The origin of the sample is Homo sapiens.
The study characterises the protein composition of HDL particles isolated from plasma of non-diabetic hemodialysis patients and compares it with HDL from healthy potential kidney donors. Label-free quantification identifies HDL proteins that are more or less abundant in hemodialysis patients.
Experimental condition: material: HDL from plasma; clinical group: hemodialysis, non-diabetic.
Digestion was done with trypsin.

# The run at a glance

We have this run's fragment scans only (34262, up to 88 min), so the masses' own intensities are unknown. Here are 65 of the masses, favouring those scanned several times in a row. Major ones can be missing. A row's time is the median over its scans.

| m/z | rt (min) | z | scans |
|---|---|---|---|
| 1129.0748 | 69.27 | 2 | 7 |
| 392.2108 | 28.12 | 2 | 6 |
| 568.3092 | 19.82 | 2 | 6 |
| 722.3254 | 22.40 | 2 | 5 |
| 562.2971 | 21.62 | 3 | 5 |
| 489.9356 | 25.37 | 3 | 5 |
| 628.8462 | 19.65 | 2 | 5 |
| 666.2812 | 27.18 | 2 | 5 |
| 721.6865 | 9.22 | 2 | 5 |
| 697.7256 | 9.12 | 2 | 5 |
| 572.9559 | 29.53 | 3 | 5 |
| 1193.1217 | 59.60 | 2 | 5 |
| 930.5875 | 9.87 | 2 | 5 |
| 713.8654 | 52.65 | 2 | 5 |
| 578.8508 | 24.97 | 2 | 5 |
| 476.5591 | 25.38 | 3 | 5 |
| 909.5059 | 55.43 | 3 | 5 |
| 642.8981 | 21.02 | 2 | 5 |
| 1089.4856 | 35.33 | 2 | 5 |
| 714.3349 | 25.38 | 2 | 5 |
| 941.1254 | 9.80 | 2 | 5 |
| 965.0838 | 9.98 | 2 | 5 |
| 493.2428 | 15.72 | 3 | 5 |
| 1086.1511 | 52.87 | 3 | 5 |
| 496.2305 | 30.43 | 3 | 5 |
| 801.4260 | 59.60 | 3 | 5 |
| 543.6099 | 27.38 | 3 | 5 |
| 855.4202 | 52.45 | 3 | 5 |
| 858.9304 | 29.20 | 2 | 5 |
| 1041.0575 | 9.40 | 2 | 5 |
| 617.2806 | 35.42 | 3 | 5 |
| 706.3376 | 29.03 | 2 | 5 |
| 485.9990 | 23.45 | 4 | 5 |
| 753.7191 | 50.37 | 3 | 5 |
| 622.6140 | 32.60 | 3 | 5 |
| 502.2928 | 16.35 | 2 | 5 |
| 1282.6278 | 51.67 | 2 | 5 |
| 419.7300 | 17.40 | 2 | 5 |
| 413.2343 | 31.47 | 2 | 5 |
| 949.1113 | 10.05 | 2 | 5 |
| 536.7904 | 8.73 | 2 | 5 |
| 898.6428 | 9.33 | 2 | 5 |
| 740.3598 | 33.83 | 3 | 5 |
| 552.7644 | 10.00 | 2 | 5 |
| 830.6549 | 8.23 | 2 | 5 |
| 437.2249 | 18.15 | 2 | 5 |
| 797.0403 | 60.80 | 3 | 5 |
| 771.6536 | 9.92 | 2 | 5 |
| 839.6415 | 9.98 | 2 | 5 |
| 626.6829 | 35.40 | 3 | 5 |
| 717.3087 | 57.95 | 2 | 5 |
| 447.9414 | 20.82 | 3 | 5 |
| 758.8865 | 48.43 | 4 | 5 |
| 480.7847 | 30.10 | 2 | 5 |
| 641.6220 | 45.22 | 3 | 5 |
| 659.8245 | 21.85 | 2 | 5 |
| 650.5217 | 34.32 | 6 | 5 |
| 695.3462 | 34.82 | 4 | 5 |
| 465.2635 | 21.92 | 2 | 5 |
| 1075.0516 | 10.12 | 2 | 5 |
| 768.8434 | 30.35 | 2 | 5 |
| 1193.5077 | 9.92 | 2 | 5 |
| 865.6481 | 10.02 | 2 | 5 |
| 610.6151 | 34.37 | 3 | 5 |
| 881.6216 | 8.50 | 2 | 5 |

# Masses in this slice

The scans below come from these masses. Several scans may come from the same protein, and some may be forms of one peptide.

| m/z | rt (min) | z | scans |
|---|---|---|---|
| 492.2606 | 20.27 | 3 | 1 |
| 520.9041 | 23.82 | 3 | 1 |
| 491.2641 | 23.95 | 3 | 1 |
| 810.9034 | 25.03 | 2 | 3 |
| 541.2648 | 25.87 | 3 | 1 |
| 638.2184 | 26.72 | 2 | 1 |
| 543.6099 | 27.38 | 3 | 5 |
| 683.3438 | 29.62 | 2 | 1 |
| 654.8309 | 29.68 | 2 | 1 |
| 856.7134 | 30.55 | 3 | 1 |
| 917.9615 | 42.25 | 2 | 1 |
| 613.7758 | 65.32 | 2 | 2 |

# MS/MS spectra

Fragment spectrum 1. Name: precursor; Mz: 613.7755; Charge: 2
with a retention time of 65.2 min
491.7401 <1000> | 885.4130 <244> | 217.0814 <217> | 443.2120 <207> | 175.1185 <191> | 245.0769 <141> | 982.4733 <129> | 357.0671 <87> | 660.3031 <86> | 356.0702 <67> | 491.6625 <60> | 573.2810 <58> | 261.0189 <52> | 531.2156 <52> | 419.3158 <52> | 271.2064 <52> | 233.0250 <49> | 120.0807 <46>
Match: unknown

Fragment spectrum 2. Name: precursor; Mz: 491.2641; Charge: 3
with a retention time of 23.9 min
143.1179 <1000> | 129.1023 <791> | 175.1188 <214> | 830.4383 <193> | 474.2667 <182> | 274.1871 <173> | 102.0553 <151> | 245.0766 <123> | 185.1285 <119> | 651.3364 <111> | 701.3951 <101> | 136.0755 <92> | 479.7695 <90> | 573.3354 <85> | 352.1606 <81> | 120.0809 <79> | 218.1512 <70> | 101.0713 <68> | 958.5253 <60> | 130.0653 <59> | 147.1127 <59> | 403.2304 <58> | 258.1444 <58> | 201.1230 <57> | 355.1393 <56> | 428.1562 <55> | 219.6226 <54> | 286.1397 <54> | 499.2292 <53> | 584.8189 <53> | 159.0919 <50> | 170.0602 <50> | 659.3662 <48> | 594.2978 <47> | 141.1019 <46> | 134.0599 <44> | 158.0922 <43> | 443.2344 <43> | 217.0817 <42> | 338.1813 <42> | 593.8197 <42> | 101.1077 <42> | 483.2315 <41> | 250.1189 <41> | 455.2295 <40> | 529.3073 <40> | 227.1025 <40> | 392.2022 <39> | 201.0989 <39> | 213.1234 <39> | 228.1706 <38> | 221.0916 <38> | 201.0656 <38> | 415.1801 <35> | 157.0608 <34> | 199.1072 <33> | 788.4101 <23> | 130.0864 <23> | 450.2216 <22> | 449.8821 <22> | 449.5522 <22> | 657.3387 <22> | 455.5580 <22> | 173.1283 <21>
Match: (+57.02)-LDEVKEQVAEVR
Confidence: 85%
Other contenders: none in contention
From: Apolipoprotein E (APOE, P02649)
Fragment ions:
- immonium Q, 101.0713
- immonium K, 101.1077
- immonium E, 102.0553
- a1+, 143.1179
- y1-NH3+, 158.0922
- y1+, 175.1188
- internal DE-CO, 217.0817
- internal VK, 228.1706
- internal DE, 245.0766
- a2+, 258.1444
- y2+, 274.1871
- b2+, 286.1397
- y3+, 403.2304
- b3+, 415.1801
- b7++, 450.2216
- y4+, 474.2667
- y8++, 479.7695
- y9++, 529.3073
- y5+, 573.3354
- y10-H2O++, 584.8189
- y10++, 593.8197
- y11++, 651.3364
- y6+, 701.3951
- y7+, 830.4383
- y8+, 958.5253

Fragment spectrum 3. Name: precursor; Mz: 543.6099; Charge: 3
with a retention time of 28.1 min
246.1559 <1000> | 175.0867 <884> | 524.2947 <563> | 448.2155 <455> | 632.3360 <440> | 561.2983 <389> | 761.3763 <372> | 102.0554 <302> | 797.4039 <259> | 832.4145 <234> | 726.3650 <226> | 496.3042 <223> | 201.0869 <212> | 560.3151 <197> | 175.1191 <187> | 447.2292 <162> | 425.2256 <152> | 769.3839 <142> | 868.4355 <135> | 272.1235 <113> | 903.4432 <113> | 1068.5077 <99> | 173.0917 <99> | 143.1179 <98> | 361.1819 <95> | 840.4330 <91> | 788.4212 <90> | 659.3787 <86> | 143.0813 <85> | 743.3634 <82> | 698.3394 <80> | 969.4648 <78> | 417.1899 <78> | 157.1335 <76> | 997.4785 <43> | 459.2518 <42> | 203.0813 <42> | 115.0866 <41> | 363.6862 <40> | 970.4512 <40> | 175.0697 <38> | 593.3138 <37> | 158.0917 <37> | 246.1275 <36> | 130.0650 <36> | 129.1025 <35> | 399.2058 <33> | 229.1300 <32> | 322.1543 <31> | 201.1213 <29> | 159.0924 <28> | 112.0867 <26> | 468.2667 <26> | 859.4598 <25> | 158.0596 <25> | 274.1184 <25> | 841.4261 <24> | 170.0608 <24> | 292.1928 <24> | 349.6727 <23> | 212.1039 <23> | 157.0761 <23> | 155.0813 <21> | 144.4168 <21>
Match: no confident match

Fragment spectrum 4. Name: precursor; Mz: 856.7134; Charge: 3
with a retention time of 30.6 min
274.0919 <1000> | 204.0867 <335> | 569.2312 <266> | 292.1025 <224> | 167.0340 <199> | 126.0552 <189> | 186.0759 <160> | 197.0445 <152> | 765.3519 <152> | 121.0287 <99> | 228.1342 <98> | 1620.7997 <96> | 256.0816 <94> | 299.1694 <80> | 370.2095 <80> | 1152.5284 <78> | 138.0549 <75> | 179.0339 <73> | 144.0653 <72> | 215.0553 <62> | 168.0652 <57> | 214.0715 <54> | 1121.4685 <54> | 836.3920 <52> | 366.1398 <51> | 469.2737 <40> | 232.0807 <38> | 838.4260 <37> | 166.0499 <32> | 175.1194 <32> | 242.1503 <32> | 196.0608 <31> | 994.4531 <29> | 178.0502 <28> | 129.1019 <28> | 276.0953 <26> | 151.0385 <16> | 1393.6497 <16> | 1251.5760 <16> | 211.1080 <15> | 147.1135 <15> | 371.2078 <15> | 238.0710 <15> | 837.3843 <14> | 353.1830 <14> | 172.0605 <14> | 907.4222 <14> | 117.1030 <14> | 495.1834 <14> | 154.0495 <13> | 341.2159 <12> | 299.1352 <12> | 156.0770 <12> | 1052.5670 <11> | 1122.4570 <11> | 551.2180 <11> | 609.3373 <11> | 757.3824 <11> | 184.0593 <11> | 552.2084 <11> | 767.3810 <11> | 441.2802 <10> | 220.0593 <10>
Match: VQAAVGTSAAPVPSDNH with O-linked sugar of composition HexNAc1Hex1NeuAc2 (+947.323 Da); the site is not settled
Confidence: 90%
Other contenders: none in contention
From: Apolipoprotein E (APOE, P02649)
Fragment ions:
- HexNAc fragment oxonium, 138.0549
- HexNAc fragment oxonium, 144.0653
- y1+, 156.0770
- HexNAc-2H2O oxonium, 168.0652
- HexNAc-H2O oxonium, 186.0759
- HexNAc oxonium, 204.0867
- b2-NH3+, 211.1080
- b2+, 228.1342
- internal AAV, 242.1503
- NeuAc-H2O oxonium, 274.0919
- NeuAc oxonium, 292.1025
- b3+, 299.1694
- b4-NH3+, 353.1830
- HexHexNAc oxonium, 366.1398
- b4+, 370.2095
- a5+, 441.2802
- b5+, 469.2737
- y5-H2O+, 551.2180
- y5-NH3+, 552.2084
- y5+, 569.2312
- b7-H2O+, 609.3373
- y7+, 765.3519
- y8+, 836.3920
- b10-H2O+, 838.4260
- y9+, 907.4222
- y10+, 994.4531
- b12+, 1052.5670
- y12+, 1152.5284
- y13+, 1251.5760
- y15+, 1393.6497
- Y0+, 1620.7997

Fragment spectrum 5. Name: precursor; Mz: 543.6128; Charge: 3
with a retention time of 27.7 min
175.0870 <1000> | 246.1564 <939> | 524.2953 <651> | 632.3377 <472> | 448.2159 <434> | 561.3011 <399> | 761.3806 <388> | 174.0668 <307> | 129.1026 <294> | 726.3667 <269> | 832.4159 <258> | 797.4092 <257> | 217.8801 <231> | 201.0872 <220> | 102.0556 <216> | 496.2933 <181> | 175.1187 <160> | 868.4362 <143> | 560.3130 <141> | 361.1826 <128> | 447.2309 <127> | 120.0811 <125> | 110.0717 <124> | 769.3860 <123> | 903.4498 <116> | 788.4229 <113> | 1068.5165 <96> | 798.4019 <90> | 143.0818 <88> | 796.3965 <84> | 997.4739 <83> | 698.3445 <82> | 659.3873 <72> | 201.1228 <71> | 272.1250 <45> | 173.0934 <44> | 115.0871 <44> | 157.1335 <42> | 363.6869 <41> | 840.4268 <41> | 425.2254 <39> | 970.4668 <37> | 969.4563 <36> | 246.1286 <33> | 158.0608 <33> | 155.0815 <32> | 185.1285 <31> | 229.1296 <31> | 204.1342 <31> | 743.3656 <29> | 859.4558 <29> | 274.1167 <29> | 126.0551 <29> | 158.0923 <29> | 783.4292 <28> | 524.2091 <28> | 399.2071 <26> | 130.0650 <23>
Match: none found

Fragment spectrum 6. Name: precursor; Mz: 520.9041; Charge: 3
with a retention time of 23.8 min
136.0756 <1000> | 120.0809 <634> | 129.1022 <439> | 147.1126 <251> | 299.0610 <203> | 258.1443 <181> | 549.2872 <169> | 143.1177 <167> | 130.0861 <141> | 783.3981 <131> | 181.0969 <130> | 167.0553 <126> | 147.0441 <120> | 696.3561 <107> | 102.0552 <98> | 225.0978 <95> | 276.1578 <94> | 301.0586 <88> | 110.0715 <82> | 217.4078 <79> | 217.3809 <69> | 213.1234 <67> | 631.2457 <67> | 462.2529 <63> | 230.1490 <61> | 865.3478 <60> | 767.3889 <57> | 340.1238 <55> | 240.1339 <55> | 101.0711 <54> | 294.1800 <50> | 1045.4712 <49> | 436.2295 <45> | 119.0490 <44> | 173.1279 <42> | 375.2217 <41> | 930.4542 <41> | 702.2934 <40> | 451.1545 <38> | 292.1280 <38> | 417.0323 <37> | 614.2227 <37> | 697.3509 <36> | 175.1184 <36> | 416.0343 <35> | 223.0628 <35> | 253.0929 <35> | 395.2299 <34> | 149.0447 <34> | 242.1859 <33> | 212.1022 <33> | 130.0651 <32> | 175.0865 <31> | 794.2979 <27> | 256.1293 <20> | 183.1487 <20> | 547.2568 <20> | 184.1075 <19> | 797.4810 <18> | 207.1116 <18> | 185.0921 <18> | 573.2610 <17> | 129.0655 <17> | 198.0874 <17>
Match: YQSHDYAFSSVEK
Confidence: 99%
Other contenders: none in contention
From: Prenylcysteine oxidase 1 (PCYOX1, Q9UHG3)
Fragment ions:
- immonium Q, 101.0711
- immonium E, 102.0552
- immonium H, 110.0715
- immonium F, 120.0809
- y1-H2O+, 129.1022
- y1-NH3+, 130.0861
- immonium Y, 136.0756
- y1+, 147.1126
- internal SH, 225.0978
- internal HD, 253.0929
- y2-H2O+, 258.1443
- y2+, 276.1578
- b2+, 292.1280
- internal SHD, 340.1238
- y3+, 375.2217
- y4+, 462.2529
- y5+, 549.2872
- b5-NH3+, 614.2227
- b5+, 631.2457
- y6+, 696.3561
- y7+, 767.3889
- b6+, 794.2979
- b7+, 865.3478
- y8+, 930.4542
- y9+, 1045.4712

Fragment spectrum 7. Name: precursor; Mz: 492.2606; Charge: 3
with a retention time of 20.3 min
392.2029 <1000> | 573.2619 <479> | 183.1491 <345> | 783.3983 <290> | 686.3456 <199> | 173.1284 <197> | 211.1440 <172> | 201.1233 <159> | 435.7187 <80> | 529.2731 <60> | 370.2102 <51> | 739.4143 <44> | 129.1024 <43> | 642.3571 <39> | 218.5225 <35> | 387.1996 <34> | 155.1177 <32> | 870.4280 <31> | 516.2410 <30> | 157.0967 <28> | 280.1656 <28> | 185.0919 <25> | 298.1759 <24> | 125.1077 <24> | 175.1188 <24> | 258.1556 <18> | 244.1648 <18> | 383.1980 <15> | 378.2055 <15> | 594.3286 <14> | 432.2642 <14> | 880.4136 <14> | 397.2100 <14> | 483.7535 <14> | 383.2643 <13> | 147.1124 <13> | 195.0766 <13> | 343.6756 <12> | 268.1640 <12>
Match: LPADHVSGYLQFK
Confidence: 40%
Other contenders: none in contention
Fragment ions:
- y1-H2O+, 129.1024
- y1+, 147.1124
- a2+, 183.1491
- b2+, 211.1440
- y4++, 268.1640
- y6++, 378.2055
- b4+, 397.2100

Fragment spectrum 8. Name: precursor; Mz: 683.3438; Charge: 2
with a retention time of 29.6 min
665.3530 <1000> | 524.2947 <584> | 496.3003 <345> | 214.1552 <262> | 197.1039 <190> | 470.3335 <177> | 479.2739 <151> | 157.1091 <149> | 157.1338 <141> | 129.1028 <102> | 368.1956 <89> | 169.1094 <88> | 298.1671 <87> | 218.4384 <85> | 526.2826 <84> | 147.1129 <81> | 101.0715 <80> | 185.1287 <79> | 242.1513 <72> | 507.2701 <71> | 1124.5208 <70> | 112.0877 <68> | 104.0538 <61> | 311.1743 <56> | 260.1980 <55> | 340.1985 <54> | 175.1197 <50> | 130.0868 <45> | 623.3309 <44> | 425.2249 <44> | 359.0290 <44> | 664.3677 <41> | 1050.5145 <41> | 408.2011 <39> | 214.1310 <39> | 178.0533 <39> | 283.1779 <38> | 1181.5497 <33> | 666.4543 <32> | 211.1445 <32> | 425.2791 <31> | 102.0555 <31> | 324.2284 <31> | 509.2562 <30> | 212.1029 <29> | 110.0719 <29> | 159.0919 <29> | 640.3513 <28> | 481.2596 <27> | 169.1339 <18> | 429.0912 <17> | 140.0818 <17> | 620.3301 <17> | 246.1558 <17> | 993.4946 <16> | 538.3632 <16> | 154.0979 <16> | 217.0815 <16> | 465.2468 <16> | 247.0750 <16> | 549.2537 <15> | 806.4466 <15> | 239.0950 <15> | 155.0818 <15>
Match: ALMDETMK(+57.02)ELK
Confidence: 15%
Other contenders: ALMDETMKE(+57.02)LK, probability 10%; ALMDETM(+57.02)KELK, probability 10%
Too few site-determining ions to place the modification firmly.
From: Apolipoprotein E (APOE, P02649), if the peptide is right
Fragment ions for the first candidate:
- immonium E, 102.0555
- immonium M, 104.0538
- y1-H2O+, 129.1028
- y1-NH3+, 130.0868
- y1+, 147.1129
- a2+, 157.1338
- b2+, 185.1287
- y2+, 260.1980
- y6+, 806.4466
- y8+, 1050.5145
- y9+, 1181.5497

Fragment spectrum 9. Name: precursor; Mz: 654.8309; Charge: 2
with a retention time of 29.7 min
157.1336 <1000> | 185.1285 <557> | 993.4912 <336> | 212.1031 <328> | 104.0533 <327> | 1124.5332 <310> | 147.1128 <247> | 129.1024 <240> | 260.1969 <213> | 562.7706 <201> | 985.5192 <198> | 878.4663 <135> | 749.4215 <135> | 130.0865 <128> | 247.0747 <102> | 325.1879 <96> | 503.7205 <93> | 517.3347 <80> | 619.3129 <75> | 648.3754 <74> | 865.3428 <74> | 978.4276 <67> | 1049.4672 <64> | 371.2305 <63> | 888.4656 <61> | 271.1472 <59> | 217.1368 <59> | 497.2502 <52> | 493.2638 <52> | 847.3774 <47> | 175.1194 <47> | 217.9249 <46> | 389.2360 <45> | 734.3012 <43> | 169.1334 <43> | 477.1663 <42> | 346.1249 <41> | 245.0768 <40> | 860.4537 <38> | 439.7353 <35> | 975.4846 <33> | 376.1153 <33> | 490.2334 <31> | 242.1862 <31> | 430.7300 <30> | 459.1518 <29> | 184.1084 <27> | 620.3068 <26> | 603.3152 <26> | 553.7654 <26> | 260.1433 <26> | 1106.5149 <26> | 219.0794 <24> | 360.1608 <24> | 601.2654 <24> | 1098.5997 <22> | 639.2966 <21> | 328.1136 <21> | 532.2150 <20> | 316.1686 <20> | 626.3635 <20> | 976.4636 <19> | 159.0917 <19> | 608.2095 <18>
Match: ALMDETMKELK
Confidence: 99%
Other contenders: none in contention
From: Apolipoprotein E (APOE, P02649)
Fragment ions:
- immonium M, 104.0533
- y1-H2O+, 129.1024
- y1-NH3+, 130.0865
- y1+, 147.1128
- a2+, 157.1336
- b2+, 185.1285
- internal MD-CO, 219.0794
- y2-H2O+, 242.1862
- internal DE, 245.0768
- internal MD, 247.0747
- internal MK, 260.1433
- y2+, 260.1969
- b3+, 316.1686
- internal DET-H2O, 328.1136
- internal DET, 346.1249
- internal LMD, 360.1608
- y3-H2O+, 371.2305
- internal MDE, 376.1153
- y3+, 389.2360
- y7-H2O++, 430.7300
- y7++, 439.7353
- internal MDET, 477.1663
- internal ETMK, 490.2334
- y8++, 497.2502
- y4+, 517.3347
- y9-H2O++, 553.7654
- y9++, 562.7706
- y10++, 619.3129
- y5+, 648.3754
- y6+, 749.4215
- y7-H2O+, 860.4537
- y7+, 878.4663
- y8-H2O+, 975.4846
- y8-NH3+, 976.4636
- y8+, 993.4912
- b9+, 1049.4672
- y9-H2O+, 1106.5149
- y9+, 1124.5332

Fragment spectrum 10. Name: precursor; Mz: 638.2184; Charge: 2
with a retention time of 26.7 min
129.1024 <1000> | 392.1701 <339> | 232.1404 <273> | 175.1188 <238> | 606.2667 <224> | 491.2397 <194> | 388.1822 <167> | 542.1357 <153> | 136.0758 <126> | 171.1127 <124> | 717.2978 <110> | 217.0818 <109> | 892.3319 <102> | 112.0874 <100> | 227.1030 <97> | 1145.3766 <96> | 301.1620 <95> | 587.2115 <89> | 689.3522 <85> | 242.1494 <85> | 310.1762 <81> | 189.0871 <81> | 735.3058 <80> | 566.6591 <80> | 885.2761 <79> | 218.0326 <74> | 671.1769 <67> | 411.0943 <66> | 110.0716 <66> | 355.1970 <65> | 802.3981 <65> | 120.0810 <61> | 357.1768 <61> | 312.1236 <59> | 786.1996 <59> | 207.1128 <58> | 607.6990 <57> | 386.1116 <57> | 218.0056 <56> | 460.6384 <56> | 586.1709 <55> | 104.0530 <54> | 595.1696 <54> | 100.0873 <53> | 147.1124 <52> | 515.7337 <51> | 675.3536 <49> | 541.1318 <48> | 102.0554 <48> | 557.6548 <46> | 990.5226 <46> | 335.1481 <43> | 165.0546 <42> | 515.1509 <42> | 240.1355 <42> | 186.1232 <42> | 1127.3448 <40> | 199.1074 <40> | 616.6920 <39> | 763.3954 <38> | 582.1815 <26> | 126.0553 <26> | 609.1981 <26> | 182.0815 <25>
Match: LGADMEDVC(+57.02)GR plus an iron(III) ion in place of three protons (+52.911 Da), site not determined
Confidence: 90%
Other contenders: none in contention
From: Apolipoprotein E (APOE, P02649)
Fragment ions:
- immonium E, 102.0554
- immonium M, 104.0530
- immonium R-NH3, 112.0874
- b2+, 171.1127
- y1+, 175.1188
- y2+, 232.1404
- b3+, 242.1494
- y3+, 392.1701
- y4+, 491.2397
- b5+, 541.1318
- y5+, 606.2667
- y6-H2O+, 717.2978
- y6+, 735.3058

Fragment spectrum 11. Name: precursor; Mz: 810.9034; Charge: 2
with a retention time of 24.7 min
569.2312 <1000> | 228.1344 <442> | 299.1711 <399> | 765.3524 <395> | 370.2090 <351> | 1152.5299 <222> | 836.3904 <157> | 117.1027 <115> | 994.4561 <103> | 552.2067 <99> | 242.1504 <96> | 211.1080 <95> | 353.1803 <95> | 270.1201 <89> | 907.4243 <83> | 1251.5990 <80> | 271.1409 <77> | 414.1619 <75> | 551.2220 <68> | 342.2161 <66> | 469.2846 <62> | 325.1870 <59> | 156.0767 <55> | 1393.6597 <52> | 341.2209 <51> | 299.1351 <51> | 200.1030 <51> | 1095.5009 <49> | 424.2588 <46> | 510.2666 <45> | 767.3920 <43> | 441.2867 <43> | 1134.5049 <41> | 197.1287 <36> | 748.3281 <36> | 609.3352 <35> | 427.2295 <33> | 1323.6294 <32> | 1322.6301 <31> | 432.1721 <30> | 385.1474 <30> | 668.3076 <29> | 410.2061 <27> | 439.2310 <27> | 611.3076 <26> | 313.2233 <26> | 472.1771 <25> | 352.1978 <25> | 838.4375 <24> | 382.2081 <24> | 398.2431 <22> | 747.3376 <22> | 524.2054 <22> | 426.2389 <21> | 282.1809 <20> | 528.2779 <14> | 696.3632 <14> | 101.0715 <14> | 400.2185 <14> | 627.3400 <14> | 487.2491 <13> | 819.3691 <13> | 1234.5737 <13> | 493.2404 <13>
Match: VQAAVGTSAAPVPSDNH
Confidence: 99%
Other contenders: none in contention
From: Apolipoprotein E (APOE, P02649)
Fragment ions:
- immonium Q, 101.0715
- y1+, 156.0767
- internal PV, 197.1287
- internal QA, 200.1030
- b2-NH3+, 211.1080
- b2+, 228.1344
- internal AAV, 242.1504
- y2+, 270.1201
- internal QAA, 271.1409
- b3+, 299.1711
- a4+, 342.2161
- b4-H2O+, 352.1978
- b4-NH3+, 353.1803
- b4+, 370.2090
- y3+, 385.1474
- internal PSDN, 414.1619
- b5+, 469.2846
- y4+, 472.1771
- y5-H2O+, 551.2220
- y5-NH3+, 552.2067
- y5+, 569.2312
- b7-H2O+, 609.3352
- b7+, 627.3400
- y6+, 668.3076
- b8-H2O+, 696.3632
- y7-H2O+, 747.3376
- y7-NH3+, 748.3281
- y7+, 765.3524
- y8-NH3+, 819.3691
- y8+, 836.3904
- b10-H2O+, 838.4375
- y9+, 907.4243
- y10+, 994.4561
- y11+, 1095.5009
- y12-H2O+, 1134.5049
- y12+, 1152.5299
- y13-NH3+, 1234.5737
- y13+, 1251.5990
- y14+, 1322.6301
- y14+ isotope, 1323.6294
- y15+, 1393.6597

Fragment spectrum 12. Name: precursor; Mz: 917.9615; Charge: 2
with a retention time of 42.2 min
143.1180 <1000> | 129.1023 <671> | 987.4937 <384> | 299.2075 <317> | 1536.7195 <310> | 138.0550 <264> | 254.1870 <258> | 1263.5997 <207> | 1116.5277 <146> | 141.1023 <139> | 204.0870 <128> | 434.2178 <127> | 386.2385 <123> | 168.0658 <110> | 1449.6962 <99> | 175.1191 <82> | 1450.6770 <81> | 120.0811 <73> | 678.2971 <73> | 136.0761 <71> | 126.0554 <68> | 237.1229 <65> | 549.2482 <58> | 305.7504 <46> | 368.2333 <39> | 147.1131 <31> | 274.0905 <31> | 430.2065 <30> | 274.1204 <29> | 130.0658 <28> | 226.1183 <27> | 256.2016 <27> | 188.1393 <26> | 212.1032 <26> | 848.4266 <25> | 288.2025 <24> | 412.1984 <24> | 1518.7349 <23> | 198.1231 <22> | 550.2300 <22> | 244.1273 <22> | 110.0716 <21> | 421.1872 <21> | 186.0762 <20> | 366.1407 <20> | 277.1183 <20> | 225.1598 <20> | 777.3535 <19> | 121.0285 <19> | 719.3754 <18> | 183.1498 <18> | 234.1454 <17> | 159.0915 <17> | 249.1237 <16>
Match: (+57.02)-LKSWFEPLVEDMQR
Confidence: 45%
Other contenders: LK(+57.02)SWFEPLVEDMQR, probability 25%
Too few site-determining ions to place the modification firmly.
From: Apolipoprotein E (APOE, P02649), if the peptide is right
Fragment ions for the first candidate:
- immonium F, 120.0811
- a1+, 143.1180
- immonium W, 159.0915
- y1+, 175.1191
- internal FE-CO, 249.1237
- internal SW, 274.1204
- internal FE, 277.1183
- b2+, 299.2075
- b3-H2O+, 368.2333
- b3+, 386.2385
- internal SWF, 421.1872
- y3+, 434.2178
- y4+, 549.2482
- internal SWFE, 550.2300
- y5+, 678.2971
- b5+, 719.3754
- y6+, 777.3535
- b6+, 848.4266
- y8+, 987.4937
- y9+, 1116.5277
- y10+, 1263.5997
- y11+, 1449.6962
- y12+, 1536.7195

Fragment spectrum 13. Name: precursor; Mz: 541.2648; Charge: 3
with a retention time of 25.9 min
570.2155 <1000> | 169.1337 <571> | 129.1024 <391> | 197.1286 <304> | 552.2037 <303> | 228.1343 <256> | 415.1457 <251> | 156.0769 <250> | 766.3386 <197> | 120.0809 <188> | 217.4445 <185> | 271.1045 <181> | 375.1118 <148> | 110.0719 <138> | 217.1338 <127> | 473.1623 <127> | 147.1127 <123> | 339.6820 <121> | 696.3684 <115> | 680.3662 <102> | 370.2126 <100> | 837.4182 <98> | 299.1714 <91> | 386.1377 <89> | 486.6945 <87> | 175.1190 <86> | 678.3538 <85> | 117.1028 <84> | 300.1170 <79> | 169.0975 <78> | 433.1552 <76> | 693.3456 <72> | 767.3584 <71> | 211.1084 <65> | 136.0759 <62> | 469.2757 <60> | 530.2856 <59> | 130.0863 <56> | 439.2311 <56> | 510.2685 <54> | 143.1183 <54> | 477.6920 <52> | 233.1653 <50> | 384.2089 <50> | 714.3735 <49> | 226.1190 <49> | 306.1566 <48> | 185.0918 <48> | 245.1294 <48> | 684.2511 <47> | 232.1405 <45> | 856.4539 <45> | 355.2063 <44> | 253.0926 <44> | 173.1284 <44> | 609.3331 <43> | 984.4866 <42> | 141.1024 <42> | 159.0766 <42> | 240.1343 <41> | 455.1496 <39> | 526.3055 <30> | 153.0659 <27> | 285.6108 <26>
Compared with scan 11, this peptide measures about 0.98 Da heavier. Recurring here: that scan's b2+, b3+, b4+, b5+ and y1+. Shifted by that mass: that scan's y2+ to 271.1045, y4+ to 473.1623, y5+ to 570.2155, y7+ to 766.3386.
Match: VQAAVGTSAAPVPSDN(+0.98)H
Confidence: 99%
Other contenders: none in contention
From: Apolipoprotein E (APOE, P02649)
Fragment ions:
- immonium H, 110.0719
- internal AP-CO, 141.1024
- y1+, 156.0769
- internal GT, 159.0766
- internal AP, 169.0975
- internal PV-CO, 169.1337
- internal PS, 185.0918
- internal PV, 197.1286
- b2-NH3+, 211.1084
- b2+, 228.1343
- internal AAP, 240.1343
- y2-H2O+, 253.0926
- y2+, 271.1045
- y5++, 285.6108
- b3+, 299.1714
- internal PSD, 300.1170
- b4+, 370.2126
- internal PSDN(+0.98), 415.1457
- y4-H2O+, 455.1496
- b5+, 469.2757
- y4+, 473.1623
- b6+, 526.3055
- y5-H2O+, 552.2037
- y5+, 570.2155
- b7-H2O+, 609.3331
- b8-H2O+, 696.3684
- b8+, 714.3735
- y7+, 766.3386
- b10+, 856.4539

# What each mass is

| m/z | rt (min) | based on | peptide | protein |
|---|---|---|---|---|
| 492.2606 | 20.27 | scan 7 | LPADHVSGYLQFK (only a guess) | - |
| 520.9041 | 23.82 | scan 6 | YQSHDYAFSSVEK | PCYOX1 |
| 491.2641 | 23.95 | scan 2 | (+57.02)-LDEVKEQVAEVR | APOE |
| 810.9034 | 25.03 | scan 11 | VQAAVGTSAAPVPSDNH | APOE |
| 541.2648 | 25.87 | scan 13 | VQAAVGTSAAPVPSDN(+0.98)H | APOE |
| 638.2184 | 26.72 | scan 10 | LGADMEDVC(+57.02)GR with an iron(III) ion in place of three protons (+52.911 Da); the site is not settled | APOE |
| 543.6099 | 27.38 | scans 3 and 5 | not assigned | - |
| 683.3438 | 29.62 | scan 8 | ALMDETMK(+57.02)ELK (only a guess) | APOE, if the peptide is right |
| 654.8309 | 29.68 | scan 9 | ALMDETMKELK | APOE |
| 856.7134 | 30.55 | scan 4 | VQAAVGTSAAPVPSDNH with O-linked sugar of composition HexNAc1Hex1NeuAc2 (+947.323 Da); the site is not settled | APOE |
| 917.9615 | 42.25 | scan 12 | (+57.02)-LKSWFEPLVEDMQR (only a guess) | APOE, if the peptide is right |
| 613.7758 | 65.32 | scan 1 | not assigned | - |

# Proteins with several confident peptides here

- Scans 2, 4, 9, 10, 11 and 13: 4 peptides of Apolipoprotein E (APOE, P02649). These scans cover residues 80-90, 122-132, 247-258 and 301-317 of its 317 residues. Scans 8 and 12 may belong here too.